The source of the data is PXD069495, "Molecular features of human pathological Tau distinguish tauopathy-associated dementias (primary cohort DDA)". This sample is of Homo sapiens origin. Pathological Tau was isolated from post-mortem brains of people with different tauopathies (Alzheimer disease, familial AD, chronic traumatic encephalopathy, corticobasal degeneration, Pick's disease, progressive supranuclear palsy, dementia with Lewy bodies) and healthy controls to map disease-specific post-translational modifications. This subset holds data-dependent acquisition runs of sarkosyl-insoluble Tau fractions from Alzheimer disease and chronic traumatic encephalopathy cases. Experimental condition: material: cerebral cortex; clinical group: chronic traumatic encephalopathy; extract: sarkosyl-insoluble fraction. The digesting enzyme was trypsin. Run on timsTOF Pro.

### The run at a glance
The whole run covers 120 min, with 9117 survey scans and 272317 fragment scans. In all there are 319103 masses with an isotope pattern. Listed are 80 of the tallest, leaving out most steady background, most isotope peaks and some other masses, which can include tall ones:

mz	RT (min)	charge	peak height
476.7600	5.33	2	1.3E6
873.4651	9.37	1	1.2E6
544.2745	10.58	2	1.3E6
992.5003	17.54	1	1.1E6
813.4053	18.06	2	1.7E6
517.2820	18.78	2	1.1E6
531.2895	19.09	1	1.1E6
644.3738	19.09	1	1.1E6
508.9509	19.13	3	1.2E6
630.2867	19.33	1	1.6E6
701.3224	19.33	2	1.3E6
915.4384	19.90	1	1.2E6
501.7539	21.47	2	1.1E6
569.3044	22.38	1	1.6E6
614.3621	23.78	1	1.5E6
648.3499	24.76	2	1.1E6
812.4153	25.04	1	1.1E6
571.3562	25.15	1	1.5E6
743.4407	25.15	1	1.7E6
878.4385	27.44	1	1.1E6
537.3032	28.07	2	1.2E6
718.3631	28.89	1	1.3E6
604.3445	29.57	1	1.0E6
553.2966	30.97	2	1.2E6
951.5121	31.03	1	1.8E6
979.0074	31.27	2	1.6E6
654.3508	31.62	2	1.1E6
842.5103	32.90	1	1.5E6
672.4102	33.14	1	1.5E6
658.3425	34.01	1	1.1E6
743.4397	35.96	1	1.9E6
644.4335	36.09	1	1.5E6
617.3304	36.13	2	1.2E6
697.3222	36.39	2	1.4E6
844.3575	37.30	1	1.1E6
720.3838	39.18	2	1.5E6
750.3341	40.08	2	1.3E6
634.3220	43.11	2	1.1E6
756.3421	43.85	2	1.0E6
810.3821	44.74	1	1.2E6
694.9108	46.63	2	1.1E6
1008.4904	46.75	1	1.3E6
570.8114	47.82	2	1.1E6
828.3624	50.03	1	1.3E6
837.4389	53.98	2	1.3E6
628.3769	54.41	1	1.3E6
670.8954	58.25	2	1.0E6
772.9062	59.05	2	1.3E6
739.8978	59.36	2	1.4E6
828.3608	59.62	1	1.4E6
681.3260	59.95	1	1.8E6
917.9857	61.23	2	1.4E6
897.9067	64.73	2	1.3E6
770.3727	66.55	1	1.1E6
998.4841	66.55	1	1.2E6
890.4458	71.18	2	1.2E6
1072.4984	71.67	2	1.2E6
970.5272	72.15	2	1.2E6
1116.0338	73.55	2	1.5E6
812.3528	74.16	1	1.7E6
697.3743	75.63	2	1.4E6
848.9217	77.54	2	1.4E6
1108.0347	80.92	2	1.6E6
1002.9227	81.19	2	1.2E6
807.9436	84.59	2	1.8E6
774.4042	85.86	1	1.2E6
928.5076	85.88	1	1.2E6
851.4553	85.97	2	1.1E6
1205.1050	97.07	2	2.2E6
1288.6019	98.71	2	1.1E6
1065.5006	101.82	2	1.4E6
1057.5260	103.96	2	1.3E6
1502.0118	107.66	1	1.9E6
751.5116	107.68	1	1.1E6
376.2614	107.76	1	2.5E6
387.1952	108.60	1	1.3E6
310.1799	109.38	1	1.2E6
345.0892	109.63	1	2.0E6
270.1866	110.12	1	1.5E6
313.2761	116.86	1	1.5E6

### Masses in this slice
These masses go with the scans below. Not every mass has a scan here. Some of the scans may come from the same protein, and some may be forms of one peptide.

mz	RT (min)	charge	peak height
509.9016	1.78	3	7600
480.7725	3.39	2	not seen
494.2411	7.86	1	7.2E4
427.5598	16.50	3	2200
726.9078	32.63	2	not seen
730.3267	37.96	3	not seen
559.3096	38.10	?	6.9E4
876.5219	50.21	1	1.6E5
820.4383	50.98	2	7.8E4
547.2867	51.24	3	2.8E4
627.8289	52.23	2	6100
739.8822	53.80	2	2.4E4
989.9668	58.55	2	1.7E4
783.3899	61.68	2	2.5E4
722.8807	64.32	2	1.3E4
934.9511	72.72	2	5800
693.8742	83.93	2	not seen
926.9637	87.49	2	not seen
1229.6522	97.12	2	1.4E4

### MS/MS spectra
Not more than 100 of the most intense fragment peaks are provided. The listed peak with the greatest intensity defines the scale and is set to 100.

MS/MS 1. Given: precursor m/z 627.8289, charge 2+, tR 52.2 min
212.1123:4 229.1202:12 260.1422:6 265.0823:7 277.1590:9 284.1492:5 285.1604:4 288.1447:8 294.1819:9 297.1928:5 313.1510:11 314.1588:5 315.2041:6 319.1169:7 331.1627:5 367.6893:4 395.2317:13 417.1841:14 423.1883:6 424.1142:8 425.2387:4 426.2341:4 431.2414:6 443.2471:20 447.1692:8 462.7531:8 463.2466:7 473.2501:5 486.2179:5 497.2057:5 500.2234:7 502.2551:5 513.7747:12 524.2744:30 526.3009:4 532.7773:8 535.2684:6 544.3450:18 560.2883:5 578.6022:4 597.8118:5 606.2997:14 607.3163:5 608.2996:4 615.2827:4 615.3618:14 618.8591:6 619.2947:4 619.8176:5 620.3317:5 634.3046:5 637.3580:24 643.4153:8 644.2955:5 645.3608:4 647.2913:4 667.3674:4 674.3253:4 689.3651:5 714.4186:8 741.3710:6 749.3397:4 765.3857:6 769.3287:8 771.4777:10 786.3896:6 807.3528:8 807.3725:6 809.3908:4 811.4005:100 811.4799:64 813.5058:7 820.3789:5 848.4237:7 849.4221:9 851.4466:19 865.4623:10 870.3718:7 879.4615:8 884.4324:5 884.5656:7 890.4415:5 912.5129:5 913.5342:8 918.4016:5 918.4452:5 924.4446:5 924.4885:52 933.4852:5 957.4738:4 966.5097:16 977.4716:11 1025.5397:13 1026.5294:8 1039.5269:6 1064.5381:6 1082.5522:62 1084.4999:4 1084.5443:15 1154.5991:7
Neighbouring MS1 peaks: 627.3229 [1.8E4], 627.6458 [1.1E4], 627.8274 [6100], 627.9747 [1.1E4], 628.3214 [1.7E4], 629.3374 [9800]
Putative IDs:
  TAGTIC(pam)LETFK | confident, 99%
Labelled peaks: 277.1590 y2-NH3 | 294.1819 y2 | 313.1510 b4-H2O | 331.1627 b4 | 395.2317 y3 | 417.1841 int C(pam)LE | 426.2341 b5-H2O | 462.7531 y7++ | 524.2744 y4 | 532.7773 y9-H2O++ | 620.3317 y5-NH3 | 637.3580 y5 | 811.4005 y6 | 924.4885 y7 | 1025.5397 y8 | 1064.5381 y9-H2O | 1082.5522 y9

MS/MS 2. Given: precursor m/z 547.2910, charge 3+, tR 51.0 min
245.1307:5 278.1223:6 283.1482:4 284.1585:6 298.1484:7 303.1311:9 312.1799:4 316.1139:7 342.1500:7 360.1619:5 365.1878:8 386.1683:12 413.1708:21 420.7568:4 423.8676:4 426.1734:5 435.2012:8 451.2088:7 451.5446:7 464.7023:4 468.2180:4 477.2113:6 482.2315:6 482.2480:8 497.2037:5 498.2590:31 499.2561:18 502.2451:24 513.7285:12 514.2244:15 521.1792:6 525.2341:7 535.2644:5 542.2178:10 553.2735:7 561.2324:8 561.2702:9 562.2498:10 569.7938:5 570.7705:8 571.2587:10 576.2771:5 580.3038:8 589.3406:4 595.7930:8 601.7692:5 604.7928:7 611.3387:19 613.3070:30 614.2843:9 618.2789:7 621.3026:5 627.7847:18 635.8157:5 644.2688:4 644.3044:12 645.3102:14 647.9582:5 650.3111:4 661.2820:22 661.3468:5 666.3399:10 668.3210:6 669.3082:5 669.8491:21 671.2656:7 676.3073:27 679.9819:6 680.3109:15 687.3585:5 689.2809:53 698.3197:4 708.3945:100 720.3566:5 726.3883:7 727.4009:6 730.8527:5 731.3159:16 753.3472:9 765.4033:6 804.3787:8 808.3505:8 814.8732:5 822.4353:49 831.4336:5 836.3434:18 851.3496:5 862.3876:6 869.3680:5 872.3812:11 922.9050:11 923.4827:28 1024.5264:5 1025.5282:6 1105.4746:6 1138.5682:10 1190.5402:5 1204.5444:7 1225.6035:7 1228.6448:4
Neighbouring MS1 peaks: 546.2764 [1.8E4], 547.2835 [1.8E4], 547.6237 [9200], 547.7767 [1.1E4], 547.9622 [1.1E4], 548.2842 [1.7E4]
Putative IDs:
  STIISNTTNPIWHR | confident, 99%
Labelled peaks: 284.1585 b3-H2O | 303.1311 int SNT | 312.1799 y2 | 498.2590 y3 | 561.2702 y9-NH3++ | 569.7938 y9++ | 604.7928 y10-NH3++ | 611.3387 y4 | 613.3070 y10++ | 669.8491 y11++ | 708.3945 y5 | 726.3883 y12++ | 822.4353 y6 | 923.4827 y7 | 1024.5264 y8 | 1025.5282 y8 isotope | 1138.5682 y9 | 1225.6035 y10

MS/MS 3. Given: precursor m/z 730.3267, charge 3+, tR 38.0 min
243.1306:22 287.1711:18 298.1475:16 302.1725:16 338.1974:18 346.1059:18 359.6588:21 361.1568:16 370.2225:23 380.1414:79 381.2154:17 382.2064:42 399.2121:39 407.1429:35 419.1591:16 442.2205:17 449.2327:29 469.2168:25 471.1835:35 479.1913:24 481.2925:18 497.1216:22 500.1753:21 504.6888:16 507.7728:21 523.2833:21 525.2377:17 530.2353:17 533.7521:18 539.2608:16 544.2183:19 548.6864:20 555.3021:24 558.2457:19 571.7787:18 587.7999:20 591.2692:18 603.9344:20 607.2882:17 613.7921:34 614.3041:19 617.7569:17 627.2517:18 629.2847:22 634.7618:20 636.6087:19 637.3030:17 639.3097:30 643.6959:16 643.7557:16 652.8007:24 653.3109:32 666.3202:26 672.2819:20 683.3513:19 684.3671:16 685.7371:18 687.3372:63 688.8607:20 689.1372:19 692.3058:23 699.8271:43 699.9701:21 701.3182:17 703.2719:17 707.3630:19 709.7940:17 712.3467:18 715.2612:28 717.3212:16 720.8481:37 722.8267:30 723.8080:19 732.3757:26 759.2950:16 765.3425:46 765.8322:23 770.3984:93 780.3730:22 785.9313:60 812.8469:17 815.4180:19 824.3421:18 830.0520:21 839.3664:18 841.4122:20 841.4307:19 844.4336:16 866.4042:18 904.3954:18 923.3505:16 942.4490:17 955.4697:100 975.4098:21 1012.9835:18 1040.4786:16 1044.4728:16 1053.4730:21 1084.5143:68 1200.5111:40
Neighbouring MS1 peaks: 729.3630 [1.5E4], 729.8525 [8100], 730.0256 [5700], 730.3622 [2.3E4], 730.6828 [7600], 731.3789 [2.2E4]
Putative IDs:
  NPAVM(ox)MGAEGMEGGASGNLHSR | possible, 50%
  NPAVMM(ox)GAEGMEGGASGNLHSR | possible, 40%
The fragments leave the site open.
Labelled peaks (best match): 382.2064 b4 | 399.2121 y3 | 407.1429 int M(ox)MGA | 533.7521 y11-H2O++ | 653.3109 b7-CH4SO | 666.3202 y6-NH3 | 683.3513 y6 | 692.3058 y14-H2O++ | 701.3182 y14++ | 765.3425 y16++ | 770.3984 y7 | 841.4307 y8 | 904.3954 y18++ | 955.4697 y10 | 1084.5143 y11

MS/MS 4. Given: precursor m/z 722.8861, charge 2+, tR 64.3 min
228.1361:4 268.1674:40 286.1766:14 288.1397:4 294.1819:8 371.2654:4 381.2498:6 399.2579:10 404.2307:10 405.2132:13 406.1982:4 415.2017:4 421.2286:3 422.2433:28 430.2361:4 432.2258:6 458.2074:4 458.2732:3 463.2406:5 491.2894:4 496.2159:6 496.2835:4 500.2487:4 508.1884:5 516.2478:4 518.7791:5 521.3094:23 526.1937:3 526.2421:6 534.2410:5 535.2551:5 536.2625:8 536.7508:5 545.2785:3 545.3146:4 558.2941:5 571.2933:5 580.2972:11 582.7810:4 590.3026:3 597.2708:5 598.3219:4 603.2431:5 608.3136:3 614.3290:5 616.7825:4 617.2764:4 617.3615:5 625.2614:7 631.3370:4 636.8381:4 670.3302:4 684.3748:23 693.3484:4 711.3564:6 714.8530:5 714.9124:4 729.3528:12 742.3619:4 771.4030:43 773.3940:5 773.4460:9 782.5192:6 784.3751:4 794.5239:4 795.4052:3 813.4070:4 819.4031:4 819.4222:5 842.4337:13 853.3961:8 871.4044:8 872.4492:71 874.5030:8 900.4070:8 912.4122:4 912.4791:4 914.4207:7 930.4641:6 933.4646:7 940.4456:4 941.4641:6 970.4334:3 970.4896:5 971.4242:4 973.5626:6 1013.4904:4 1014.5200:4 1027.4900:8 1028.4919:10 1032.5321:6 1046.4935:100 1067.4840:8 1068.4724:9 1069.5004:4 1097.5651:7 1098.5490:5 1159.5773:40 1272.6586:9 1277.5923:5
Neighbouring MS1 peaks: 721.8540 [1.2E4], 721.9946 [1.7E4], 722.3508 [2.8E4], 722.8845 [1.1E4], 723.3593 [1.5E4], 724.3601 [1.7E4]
Putative IDs:
  ATILC(pam)TSYVQFK | confident, 99%
Labelled peaks: 228.1361 int VQ | 268.1674 b3-H2O | 286.1766 b3 | 288.1397 int LC(pam) | 294.1819 y2 | 371.2654 a4 | 381.2498 b4-H2O | 399.2579 b4 | 404.2307 y3-H2O | 405.2132 y3-NH3 | 422.2433 y3 | 521.3094 y4 | 526.1937 int C(pam)TSY | 571.2933 y9-H2O++ | 580.2972 y9++ | 636.8381 y10++ | 684.3748 y5 | 771.4030 y6 | 872.4492 y7 | 1028.4919 y8-H2O | 1046.4935 y8 | 1159.5773 y9 | 1272.6586 y10

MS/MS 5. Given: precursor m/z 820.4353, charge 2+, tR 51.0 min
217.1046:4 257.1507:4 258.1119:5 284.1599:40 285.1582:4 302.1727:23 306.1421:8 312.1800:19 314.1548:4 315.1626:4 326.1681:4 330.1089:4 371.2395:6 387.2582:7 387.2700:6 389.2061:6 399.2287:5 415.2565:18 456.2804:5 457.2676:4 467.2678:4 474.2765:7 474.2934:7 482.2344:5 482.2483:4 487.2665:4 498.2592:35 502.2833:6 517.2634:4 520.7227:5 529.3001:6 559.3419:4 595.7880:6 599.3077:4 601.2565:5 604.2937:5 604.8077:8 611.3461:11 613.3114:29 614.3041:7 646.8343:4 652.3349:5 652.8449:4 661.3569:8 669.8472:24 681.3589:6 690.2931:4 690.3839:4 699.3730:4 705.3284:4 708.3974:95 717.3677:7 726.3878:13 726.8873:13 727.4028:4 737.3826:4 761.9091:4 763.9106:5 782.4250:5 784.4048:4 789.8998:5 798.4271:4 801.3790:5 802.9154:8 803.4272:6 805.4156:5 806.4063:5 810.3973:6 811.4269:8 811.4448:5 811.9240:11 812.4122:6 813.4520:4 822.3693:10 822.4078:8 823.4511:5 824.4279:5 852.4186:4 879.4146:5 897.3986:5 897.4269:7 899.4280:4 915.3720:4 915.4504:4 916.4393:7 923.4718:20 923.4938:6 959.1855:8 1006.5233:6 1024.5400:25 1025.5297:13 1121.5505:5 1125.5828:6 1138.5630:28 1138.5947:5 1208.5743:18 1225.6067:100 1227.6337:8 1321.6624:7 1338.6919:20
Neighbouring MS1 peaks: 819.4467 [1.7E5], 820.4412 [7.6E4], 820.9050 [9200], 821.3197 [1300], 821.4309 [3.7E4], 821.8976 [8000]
The same neutral mass as scan 2, in a different charge state and at about the same time. Recurring here: that scan's y5, y7, y8, y9, y10, y10++, y11++ and y12++.
Putative IDs:
  STIISNTTNPIWHR | confident, 99%
Labelled peaks: 284.1599 b3-H2O | 302.1727 b3 | 312.1800 y2 | 415.2565 b4 | 474.2934 a5 | 498.2592 y3 | 502.2833 b5 | 599.3077 b6-NH3 | 604.2937 y10-H2O++ | 611.3461 y4 | 613.3114 y10++ | 669.8472 y11++ | 699.3730 b7-H2O | 708.3974 y5 | 717.3677 b7 | 726.3878 y12++ | 726.8873 y12++ isotope | 805.4156 y6-NH3 | 811.4269 p-H2O++ | 811.9240 p-NH3++ | 915.4504 b9-NH3 | 923.4938 y7 | 1006.5233 y8-H2O | 1024.5400 y8 | 1121.5505 y9-NH3 | 1125.5828 b11-NH3 | 1138.5630 y9 | 1208.5743 y10-NH3 | 1225.6067 y10 | 1321.6624 y11-NH3 | 1338.6919 y11

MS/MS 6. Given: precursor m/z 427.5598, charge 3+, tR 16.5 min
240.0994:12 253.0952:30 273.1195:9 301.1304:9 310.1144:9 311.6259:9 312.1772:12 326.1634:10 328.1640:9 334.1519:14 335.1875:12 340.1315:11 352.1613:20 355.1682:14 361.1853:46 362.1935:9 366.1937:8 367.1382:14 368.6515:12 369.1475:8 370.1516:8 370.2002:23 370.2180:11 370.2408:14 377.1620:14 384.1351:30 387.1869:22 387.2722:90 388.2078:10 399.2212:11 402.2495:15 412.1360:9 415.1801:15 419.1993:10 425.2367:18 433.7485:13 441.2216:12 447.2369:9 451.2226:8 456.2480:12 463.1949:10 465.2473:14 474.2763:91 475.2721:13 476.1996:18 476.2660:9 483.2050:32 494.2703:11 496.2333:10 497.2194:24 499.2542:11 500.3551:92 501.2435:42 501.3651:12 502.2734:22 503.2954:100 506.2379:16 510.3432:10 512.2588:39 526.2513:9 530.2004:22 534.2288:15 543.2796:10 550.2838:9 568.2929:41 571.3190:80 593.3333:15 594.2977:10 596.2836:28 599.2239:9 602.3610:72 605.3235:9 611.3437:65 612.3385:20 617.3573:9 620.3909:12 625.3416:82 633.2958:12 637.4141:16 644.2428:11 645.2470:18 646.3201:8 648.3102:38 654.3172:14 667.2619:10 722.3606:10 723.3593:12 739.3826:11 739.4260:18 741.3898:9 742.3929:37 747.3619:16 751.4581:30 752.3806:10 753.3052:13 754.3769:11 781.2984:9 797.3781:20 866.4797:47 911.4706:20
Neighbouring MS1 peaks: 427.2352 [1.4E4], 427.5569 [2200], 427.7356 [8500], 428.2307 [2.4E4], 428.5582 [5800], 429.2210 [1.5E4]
Putative IDs:
  GGYHDNHIVIR | confident, 99%
Labelled peaks: 335.1875 y8+++ | 370.2408 y3-NH3 | 387.2722 y3 | 425.2367 y7-NH3++ | 433.7485 y7++ | 500.3551 y4 | 502.2734 y8++ | 530.2004 b5 | 620.3909 y5-NH3 | 637.4141 y5 | 644.2428 b6 | 751.4581 y6 | 753.3052 a7 | 781.2984 b7 | 866.4797 y7

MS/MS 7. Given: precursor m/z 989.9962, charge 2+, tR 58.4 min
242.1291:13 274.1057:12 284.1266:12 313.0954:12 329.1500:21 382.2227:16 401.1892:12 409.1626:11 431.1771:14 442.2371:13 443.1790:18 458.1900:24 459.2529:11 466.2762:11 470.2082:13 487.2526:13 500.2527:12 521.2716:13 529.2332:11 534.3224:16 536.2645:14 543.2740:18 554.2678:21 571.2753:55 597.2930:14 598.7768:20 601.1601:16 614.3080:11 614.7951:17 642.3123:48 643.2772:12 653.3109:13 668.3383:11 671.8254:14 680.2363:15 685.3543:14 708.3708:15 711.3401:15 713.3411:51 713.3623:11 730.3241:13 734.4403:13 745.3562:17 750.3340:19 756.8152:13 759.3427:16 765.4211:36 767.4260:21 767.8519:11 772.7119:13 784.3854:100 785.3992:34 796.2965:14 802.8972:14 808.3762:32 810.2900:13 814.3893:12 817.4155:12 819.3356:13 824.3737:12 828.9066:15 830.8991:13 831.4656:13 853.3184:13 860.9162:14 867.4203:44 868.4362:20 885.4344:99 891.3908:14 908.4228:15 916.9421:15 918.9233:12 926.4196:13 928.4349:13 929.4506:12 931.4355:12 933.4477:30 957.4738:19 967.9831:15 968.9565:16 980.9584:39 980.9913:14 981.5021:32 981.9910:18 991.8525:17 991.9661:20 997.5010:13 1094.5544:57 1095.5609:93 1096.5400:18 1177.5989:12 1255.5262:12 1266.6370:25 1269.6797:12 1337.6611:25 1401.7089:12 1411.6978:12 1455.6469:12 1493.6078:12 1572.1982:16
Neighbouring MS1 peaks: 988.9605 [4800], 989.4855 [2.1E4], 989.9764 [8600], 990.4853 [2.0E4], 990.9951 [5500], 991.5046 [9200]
Putative IDs:
  LPSSGEAAATPTMSMTVVTK | probable, 90%
Labelled peaks: 274.1057 int SGE | 442.2371 b5 | 458.1900 int PSSGE | 543.2740 a6 | 571.2753 b6 | 642.3123 b7 | 685.3543 a8 | 713.3411 b8 | 765.4211 y7 | 784.3854 b9 | 867.4203 b10-H2O | 885.4344 b10 | 933.4477 y19++ | 980.9913 p-H2O++ | 997.5010 y9 | 1094.5544 y10 | 1177.5989 y11-H2O | 1266.6370 y12 | 1337.6611 y13

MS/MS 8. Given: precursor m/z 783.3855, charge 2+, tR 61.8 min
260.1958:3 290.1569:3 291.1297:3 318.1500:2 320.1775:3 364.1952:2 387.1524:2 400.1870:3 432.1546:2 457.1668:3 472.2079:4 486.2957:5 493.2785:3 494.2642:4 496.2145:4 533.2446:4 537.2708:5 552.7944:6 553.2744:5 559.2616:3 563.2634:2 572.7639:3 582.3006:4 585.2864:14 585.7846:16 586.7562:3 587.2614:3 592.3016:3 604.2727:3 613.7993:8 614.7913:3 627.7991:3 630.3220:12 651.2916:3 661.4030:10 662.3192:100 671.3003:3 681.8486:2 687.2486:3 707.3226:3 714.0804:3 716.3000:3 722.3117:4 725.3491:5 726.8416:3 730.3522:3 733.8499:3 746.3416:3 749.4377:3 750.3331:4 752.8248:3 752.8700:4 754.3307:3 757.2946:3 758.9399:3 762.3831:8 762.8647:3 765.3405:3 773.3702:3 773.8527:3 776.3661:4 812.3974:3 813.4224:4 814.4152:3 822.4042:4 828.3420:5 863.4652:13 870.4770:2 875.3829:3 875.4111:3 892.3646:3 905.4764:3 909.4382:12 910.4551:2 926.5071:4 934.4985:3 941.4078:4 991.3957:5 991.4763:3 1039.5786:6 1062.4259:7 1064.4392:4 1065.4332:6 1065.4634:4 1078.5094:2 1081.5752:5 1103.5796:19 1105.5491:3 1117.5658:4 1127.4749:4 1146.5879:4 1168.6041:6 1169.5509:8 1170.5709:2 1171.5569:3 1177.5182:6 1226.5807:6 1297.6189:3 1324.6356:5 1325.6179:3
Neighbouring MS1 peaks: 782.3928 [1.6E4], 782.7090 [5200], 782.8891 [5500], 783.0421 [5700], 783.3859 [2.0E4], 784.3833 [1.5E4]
Putative IDs:
  IEPGPYFM(ox)EPEIK | confident, 99%
Labelled peaks: 260.1958 y2 | 486.2957 y4 | 494.2642 b5 | 585.2864 y9++ | 585.7846 y9++ isotope | 613.7993 y10++ | 630.3220 y11-CH4SO++ | 662.3192 y11++ | 726.8416 y12++ | 762.3831 y6 | 909.4382 y7 | 1169.5509 y9 | 1177.5182 b10 | 1226.5807 y10

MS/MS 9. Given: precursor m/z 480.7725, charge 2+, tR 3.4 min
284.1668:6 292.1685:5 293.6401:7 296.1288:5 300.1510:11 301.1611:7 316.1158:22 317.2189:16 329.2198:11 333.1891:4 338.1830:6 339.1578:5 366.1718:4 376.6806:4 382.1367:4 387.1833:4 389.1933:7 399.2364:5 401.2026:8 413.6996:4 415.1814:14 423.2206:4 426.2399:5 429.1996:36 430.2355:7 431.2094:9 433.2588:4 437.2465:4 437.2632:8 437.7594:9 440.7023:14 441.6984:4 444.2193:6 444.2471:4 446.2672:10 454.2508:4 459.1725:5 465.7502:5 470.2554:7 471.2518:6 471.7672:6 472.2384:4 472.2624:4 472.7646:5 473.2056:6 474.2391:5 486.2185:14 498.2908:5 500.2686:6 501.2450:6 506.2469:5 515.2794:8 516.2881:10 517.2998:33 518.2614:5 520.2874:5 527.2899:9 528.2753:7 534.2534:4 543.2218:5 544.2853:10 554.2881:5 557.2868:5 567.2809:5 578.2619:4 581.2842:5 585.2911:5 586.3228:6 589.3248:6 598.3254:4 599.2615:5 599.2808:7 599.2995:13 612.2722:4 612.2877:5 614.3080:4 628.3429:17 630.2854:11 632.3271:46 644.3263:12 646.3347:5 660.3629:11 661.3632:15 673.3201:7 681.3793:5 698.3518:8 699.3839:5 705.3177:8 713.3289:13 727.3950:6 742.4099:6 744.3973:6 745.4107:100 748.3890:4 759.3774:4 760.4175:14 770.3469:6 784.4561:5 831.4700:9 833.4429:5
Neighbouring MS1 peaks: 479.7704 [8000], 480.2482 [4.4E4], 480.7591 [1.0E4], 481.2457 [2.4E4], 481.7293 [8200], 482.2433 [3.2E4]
Putative IDs:
  SKLDAEVAK | confident, 99%
Labelled peaks: 316.1158 int DAE | 317.2189 y3 | 329.2198 b3 | 415.1814 int DAEV | 426.2399 b4-H2O | 429.1996 int LDAE | 444.2471 b4 | 446.2672 y4 | 471.7672 p-H2O++ | 472.2624 p-NH3++ | 472.7646 p-NH3++ isotope | 500.2686 y5-NH3 | 515.2794 b5 | 517.2998 y5 | 632.3271 y6 | 644.3263 b6 | 727.3950 y7-H2O | 745.4107 y7

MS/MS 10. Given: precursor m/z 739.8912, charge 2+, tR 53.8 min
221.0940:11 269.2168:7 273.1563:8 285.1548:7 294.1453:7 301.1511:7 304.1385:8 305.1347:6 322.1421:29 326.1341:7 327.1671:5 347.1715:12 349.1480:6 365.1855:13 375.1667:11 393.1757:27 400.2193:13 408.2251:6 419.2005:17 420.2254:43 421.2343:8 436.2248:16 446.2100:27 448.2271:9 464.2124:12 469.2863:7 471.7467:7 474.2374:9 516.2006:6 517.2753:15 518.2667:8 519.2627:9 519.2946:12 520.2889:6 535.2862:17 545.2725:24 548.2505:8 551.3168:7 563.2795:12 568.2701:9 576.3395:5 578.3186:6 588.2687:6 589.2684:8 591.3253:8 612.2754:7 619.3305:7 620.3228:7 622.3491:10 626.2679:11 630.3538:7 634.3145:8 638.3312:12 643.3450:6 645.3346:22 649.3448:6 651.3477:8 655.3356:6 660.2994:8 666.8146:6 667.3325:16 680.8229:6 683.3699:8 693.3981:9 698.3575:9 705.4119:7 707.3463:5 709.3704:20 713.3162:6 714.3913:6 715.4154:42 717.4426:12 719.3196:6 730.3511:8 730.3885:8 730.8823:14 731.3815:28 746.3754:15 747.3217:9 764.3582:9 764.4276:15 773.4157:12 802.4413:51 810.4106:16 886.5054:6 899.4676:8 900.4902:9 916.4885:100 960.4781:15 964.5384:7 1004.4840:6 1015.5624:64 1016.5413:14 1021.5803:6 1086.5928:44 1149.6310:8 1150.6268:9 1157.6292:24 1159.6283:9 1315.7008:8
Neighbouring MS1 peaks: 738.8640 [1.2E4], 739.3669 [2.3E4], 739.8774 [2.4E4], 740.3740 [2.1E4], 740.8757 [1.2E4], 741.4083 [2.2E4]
Putative IDs:
  YGTAAVNSPVVSWK | confident, 99%
Labelled peaks: 221.0940 b2 | 285.1548 int AVN | 294.1453 a3 | 301.1511 int VNS | 322.1421 b3 | 375.1667 b4-H2O | 393.1757 b4 | 420.2254 y3 | 446.2100 b5-H2O | 464.2124 b5 | 519.2946 y4 | 535.2862 y10-NH3++ | 545.2725 b6-H2O | 563.2795 b6 | 649.3448 y13-H2O++ | 660.2994 b7-NH3 | 715.4154 y6 | 730.8823 p-H2O++ | 731.3815 p-NH3++ | 747.3217 b8-NH3 | 764.3582 b8 | 802.4413 y7 | 899.4676 y8-NH3 | 916.4885 y8 | 960.4781 b10 | 1015.5624 y9 | 1086.5928 y10 | 1157.6292 y11 | 1315.7008 y13

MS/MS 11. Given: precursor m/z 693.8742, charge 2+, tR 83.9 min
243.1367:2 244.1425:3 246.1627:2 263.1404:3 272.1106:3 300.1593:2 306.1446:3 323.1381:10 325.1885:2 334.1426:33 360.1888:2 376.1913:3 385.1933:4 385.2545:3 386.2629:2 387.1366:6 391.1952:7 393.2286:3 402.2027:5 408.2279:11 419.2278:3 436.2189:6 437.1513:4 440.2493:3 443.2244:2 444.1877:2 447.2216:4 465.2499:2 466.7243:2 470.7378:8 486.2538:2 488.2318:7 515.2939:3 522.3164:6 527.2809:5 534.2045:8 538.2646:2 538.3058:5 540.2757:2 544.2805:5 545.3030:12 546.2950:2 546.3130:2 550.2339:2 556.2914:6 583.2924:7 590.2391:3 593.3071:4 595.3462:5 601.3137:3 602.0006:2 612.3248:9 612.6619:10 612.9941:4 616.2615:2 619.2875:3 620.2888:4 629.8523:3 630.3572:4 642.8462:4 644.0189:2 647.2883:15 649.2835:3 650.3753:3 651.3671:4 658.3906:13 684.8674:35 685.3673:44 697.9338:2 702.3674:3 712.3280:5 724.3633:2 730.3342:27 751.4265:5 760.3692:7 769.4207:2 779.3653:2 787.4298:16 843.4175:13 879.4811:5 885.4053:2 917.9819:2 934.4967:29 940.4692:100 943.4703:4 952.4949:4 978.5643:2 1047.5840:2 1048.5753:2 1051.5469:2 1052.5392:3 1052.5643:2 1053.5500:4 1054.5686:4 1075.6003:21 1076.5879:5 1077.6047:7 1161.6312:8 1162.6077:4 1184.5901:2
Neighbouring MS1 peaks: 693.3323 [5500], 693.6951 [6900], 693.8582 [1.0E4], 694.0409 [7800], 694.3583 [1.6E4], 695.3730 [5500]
Putative IDs:
  QPNIFEILQER | confident, 99%
Labelled peaks: 323.1381 b3-NH3 | 325.1885 int PNI | 436.2189 b4-NH3 | 515.2939 y8-H2O++ | 545.3030 y4 | 583.2924 b5-NH3 | 629.8523 y10++ | 630.3572 y10++ isotope | 658.3906 y5 | 684.8674 p-H2O++ | 685.3673 p-NH3++ | 712.3280 b6-NH3 | 769.4207 y6-H2O | 787.4298 y6 | 934.4967 y7 | 1047.5840 y8 | 1161.6312 y9

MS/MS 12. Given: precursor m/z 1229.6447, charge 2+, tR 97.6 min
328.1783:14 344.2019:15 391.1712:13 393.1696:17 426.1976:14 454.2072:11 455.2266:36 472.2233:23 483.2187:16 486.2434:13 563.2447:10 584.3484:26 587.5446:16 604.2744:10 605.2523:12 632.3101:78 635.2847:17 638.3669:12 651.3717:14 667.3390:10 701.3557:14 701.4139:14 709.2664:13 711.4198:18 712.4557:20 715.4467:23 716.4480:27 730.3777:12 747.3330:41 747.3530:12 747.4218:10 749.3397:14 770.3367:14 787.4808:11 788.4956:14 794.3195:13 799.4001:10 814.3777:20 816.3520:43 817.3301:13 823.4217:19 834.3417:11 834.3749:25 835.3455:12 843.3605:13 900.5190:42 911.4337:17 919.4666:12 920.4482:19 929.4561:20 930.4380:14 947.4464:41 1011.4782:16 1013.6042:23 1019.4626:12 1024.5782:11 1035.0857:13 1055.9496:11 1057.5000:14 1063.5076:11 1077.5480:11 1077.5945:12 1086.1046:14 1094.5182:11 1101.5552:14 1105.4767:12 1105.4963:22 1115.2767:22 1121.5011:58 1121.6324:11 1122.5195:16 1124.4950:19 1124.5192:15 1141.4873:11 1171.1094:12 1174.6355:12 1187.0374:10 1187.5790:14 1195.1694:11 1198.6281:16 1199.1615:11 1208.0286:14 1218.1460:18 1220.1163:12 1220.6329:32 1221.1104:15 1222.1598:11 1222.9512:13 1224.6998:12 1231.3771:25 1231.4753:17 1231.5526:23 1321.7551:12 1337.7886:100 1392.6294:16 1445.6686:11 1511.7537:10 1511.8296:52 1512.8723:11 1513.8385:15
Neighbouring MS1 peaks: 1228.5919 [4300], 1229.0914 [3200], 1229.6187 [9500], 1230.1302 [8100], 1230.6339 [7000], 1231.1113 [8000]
Putative IDs:
  M(ox)AATQIDSLC(pam)PQVINAALTLAAR | likely, 75%
Labelled peaks: 391.1712 b4 | 455.2266 b5-CH4SO | 472.2233 int SLC(pam)P | 632.3101 b6 | 715.4467 y7 | 747.3330 b7 | 747.4218 y14-H2O++ | 816.3520 b8-H2O | 817.3301 b8-NH3 | 834.3749 b8 | 900.5190 y9 | 929.4561 b9-H2O | 930.4380 b9-NH3 | 947.4464 b9 | 1013.6042 y10 | 1057.5000 b10-CH4SO | 1121.5011 b10 | 1220.6329 p-H2O++ | 1221.1104 p-NH3++ | 1337.7886 y13 | 1445.6686 b13 | 1511.8296 y14

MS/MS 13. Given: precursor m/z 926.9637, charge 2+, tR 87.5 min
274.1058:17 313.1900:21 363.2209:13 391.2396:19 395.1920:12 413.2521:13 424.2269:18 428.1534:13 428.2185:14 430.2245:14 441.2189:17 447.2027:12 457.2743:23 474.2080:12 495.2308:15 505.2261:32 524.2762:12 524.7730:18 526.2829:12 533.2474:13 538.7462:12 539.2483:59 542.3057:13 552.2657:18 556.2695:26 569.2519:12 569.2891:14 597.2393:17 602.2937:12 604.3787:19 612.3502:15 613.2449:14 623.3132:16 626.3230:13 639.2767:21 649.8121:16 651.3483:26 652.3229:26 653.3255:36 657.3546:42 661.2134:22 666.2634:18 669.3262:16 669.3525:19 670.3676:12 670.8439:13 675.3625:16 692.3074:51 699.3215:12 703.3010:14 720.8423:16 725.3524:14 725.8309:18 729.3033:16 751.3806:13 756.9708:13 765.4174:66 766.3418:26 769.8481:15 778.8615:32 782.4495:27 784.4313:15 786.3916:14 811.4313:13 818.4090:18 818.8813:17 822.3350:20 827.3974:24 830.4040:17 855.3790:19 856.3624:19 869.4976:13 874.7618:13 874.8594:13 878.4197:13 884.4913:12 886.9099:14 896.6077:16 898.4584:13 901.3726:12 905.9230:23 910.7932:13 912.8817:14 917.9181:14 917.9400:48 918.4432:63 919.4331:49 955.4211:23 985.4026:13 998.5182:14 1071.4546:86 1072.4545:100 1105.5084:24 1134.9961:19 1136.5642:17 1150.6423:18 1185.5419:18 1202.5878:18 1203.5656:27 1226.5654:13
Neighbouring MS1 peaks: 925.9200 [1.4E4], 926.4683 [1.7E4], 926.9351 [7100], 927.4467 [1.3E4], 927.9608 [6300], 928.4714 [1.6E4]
Putative IDs:
  QALQDLLSEYMNNTGR | probable, 90%
Labelled peaks: 313.1900 b3 | 424.2269 b4-NH3 | 539.2483 b5-NH3 | 556.2695 b5 | 651.3483 b6-H2O | 652.3229 b6-NH3 | 669.3525 b6 | 692.3074 y6 | 765.4174 b7-NH3 | 782.4495 b7 | 818.4090 y14-H2O++ | 818.8813 y14-NH3++ | 827.3974 y14++ | 855.3790 y7 | 917.9400 p-H2O++ | 918.4432 p-NH3++ | 998.5182 b9 | 1071.4546 y9 | 1072.4545 y9 isotope

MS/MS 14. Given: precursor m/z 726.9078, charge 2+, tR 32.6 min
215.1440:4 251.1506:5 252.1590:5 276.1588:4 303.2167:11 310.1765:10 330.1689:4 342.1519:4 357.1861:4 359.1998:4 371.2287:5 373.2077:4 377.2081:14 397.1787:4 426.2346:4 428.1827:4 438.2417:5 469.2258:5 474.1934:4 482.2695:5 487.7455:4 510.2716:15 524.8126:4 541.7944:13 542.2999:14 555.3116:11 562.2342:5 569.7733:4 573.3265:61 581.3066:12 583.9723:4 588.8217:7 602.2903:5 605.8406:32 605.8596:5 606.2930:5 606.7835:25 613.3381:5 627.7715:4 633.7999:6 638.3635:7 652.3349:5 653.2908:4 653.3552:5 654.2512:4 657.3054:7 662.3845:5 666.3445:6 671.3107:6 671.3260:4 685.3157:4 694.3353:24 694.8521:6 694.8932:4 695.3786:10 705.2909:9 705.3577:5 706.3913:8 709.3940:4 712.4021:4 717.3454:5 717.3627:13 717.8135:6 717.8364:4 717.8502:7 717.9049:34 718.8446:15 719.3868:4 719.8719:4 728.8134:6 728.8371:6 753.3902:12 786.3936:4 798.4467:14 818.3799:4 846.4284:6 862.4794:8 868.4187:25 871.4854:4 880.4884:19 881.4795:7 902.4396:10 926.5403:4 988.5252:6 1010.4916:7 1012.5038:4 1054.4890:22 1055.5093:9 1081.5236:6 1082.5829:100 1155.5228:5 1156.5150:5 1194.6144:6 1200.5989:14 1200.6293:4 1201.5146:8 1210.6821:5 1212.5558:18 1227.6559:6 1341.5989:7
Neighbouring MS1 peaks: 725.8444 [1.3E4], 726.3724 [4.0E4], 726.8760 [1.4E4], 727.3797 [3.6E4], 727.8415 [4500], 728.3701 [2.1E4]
Putative IDs:
  ELKPGGANIPVTEK | confident, 99%
Labelled peaks: 276.1588 y2 | 371.2287 b3 | 377.2081 y3 | 541.7944 y11++ | 542.2999 y11++ isotope | 555.3116 y5-H2O | 573.3265 y5 | 605.8406 y12++ | 653.3552 b7 | 662.3845 y13++ | 717.9049 p-H2O++ | 862.4794 b9-H2O | 871.4854 y8 | 880.4884 b9 | 1082.5829 y11 | 1210.6821 y12
Probably co-isolated: IEGTWDTAYDKR/2 at m/z 727.86, with 581.3066 y4 | 753.3902 y6 | 868.4187 y7 | 1054.4890 y8 | 1212.5558 y10 | 1341.5989 y11

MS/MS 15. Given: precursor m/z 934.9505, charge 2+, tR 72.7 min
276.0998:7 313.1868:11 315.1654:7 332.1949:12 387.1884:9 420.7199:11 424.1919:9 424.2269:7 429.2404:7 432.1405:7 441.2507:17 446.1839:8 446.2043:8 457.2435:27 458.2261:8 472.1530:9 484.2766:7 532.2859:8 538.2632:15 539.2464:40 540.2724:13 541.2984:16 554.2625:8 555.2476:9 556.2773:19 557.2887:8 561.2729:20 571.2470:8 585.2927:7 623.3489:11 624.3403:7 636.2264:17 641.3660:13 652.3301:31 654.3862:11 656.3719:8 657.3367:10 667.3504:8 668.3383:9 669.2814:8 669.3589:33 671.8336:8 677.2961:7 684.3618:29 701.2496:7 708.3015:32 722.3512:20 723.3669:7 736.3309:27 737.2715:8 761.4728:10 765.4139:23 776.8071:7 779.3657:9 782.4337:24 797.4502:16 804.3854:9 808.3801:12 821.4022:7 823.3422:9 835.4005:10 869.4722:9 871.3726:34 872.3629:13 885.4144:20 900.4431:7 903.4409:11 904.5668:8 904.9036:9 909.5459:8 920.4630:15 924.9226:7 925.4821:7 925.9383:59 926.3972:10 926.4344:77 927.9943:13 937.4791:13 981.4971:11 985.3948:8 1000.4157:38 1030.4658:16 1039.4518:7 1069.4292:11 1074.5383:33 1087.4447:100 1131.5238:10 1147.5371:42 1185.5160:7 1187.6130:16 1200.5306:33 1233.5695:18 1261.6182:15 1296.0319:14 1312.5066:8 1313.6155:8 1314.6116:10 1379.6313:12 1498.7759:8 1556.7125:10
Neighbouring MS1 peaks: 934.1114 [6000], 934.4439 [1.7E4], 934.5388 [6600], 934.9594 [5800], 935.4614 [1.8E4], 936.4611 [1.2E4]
Against scan 13, this peptide measures about 15.97 Da heavier. Shared peaks include that scan's b3, b5, b6 and b7. Shifted by that mass, divided by the ion's charge: that scan's y7 to 871.3726, y9 to 1087.4447, y14++ to 835.4005.
Putative IDs:
  QALQDLLSEYM(ox)NNTGR | confident, 99%
Labelled peaks: 313.1868 b3 | 441.2507 b4 | 538.2632 b5-H2O | 539.2464 b5-NH3 | 556.2773 b5 | 561.2729 y5 | 641.3660 a6 | 652.3301 b6-NH3 | 669.3589 b6 | 708.3015 y6 | 765.4139 b7-NH3 | 782.4337 b7 | 835.4005 y14++ | 869.4722 b8 | 871.3726 y7 | 925.9383 p-H2O++ | 926.4344 p-NH3++ | 981.4971 b9-NH3 | 1000.4157 y8 | 1069.4292 y9-H2O | 1087.4447 y9 | 1200.5306 y10 | 1313.6155 y11 | 1314.6116 y11 isotope | 1556.7125 y13

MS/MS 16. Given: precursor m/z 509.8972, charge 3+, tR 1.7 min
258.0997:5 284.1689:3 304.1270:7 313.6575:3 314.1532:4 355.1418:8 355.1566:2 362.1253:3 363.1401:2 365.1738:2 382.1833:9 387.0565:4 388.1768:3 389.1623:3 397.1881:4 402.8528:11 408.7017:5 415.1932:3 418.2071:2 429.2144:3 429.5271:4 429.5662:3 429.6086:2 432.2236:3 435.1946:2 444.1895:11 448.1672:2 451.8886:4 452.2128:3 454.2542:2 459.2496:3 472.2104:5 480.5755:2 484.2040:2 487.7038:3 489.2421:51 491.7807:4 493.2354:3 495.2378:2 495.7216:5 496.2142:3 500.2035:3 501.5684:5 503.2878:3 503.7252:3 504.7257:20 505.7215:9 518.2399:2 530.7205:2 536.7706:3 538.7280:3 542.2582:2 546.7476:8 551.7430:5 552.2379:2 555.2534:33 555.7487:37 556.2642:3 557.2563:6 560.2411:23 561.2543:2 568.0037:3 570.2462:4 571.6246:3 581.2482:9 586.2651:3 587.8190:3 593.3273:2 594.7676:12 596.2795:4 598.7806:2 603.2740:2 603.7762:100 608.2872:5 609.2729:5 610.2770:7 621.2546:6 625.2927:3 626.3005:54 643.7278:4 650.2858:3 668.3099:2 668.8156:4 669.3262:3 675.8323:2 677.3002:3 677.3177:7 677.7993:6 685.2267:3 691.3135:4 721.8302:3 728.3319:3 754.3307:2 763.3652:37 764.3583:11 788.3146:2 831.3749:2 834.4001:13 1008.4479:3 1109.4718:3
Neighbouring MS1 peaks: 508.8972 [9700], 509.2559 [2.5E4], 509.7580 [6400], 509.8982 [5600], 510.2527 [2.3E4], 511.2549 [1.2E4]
Putative IDs:
  SSFPTC(pam)AHHGQER | confident, 99%
Labelled peaks: 304.1270 b3-H2O | 313.6575 y5++ | 382.1833 y6++ | 402.8528 y10+++ | 408.7017 y7-H2O++ | 415.1932 y3-NH3 | 432.2236 y3 | 444.1895 int PTC(pam)A | 472.2104 y4-NH3 | 489.2421 y4 | 495.7216 y8-H2O++ | 496.2142 y8-NH3++ | 504.7257 y8++ | 555.2534 y9++ | 581.2482 int PTC(pam)AH | 594.7676 y10-H2O++ | 603.7762 y10++ | 608.2872 y5-H2O | 609.2729 y5-NH3 | 626.3005 y5 | 668.3099 y11-H2O++ | 677.3177 y11++ | 763.3652 y6 | 834.4001 y7 | 1008.4479 y8 | 1109.4718 y9

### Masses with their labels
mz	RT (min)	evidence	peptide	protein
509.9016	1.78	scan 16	SSFPTC(pam)AHHGQER	HECW2
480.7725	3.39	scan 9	SKLDAEVAK	CTNNA2
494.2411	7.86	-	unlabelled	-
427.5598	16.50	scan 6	GGYHDNHIVIR	HECW2
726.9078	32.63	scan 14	ELKPGGANIPVTEK	HECW2
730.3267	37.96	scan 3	NPAVM(ox)MGAEGMEGGASGNLHSR (site uncertain)	HECW2
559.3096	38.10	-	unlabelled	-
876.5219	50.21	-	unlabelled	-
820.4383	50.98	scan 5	STIISNTTNPIWHR	HECW2
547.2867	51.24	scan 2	STIISNTTNPIWHR	HECW2
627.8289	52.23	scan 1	TAGTIC(pam)LETFK	GSPT1 (or a close relative)
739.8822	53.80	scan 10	YGTAAVNSPVVSWK	CTNNA2
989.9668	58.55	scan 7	LPSSGEAAATPTMSMTVVTK	PACS2
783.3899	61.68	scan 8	IEPGPYFM(ox)EPEIK	HECW2
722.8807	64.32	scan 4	ATILC(pam)TSYVQFK	RPA3
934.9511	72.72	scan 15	QALQDLLSEYM(ox)NNTGR	CTNNA2
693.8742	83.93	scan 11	QPNIFEILQER	HECW2
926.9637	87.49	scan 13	QALQDLLSEYMNNTGR	CTNNA2
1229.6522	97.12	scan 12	M(ox)AATQIDSLC(pam)PQVINAALTLAAR (uncertain)	CTNNA2, if the peptide is right

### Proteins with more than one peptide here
- Scans 2, 3, 5, 6, 8, 11, 14 and 16: 7 peptides of E3 ubiquitin-protein ligase HECW2 (HECW2, Q9P2P5). These scans cover residues 125-137, 161-182, 219-231, 233-246, 1091-1101, 1387-1400 and 1469-1479 of its 1572 residues.
- Scans 9, 10, 13 and 15: 3 peptides of Catenin alpha-2 (CTNNA2, P26232). These scans cover residues 340-355, 695-703 and 894-907 of its 953 residues. Scan 12 may belong here too.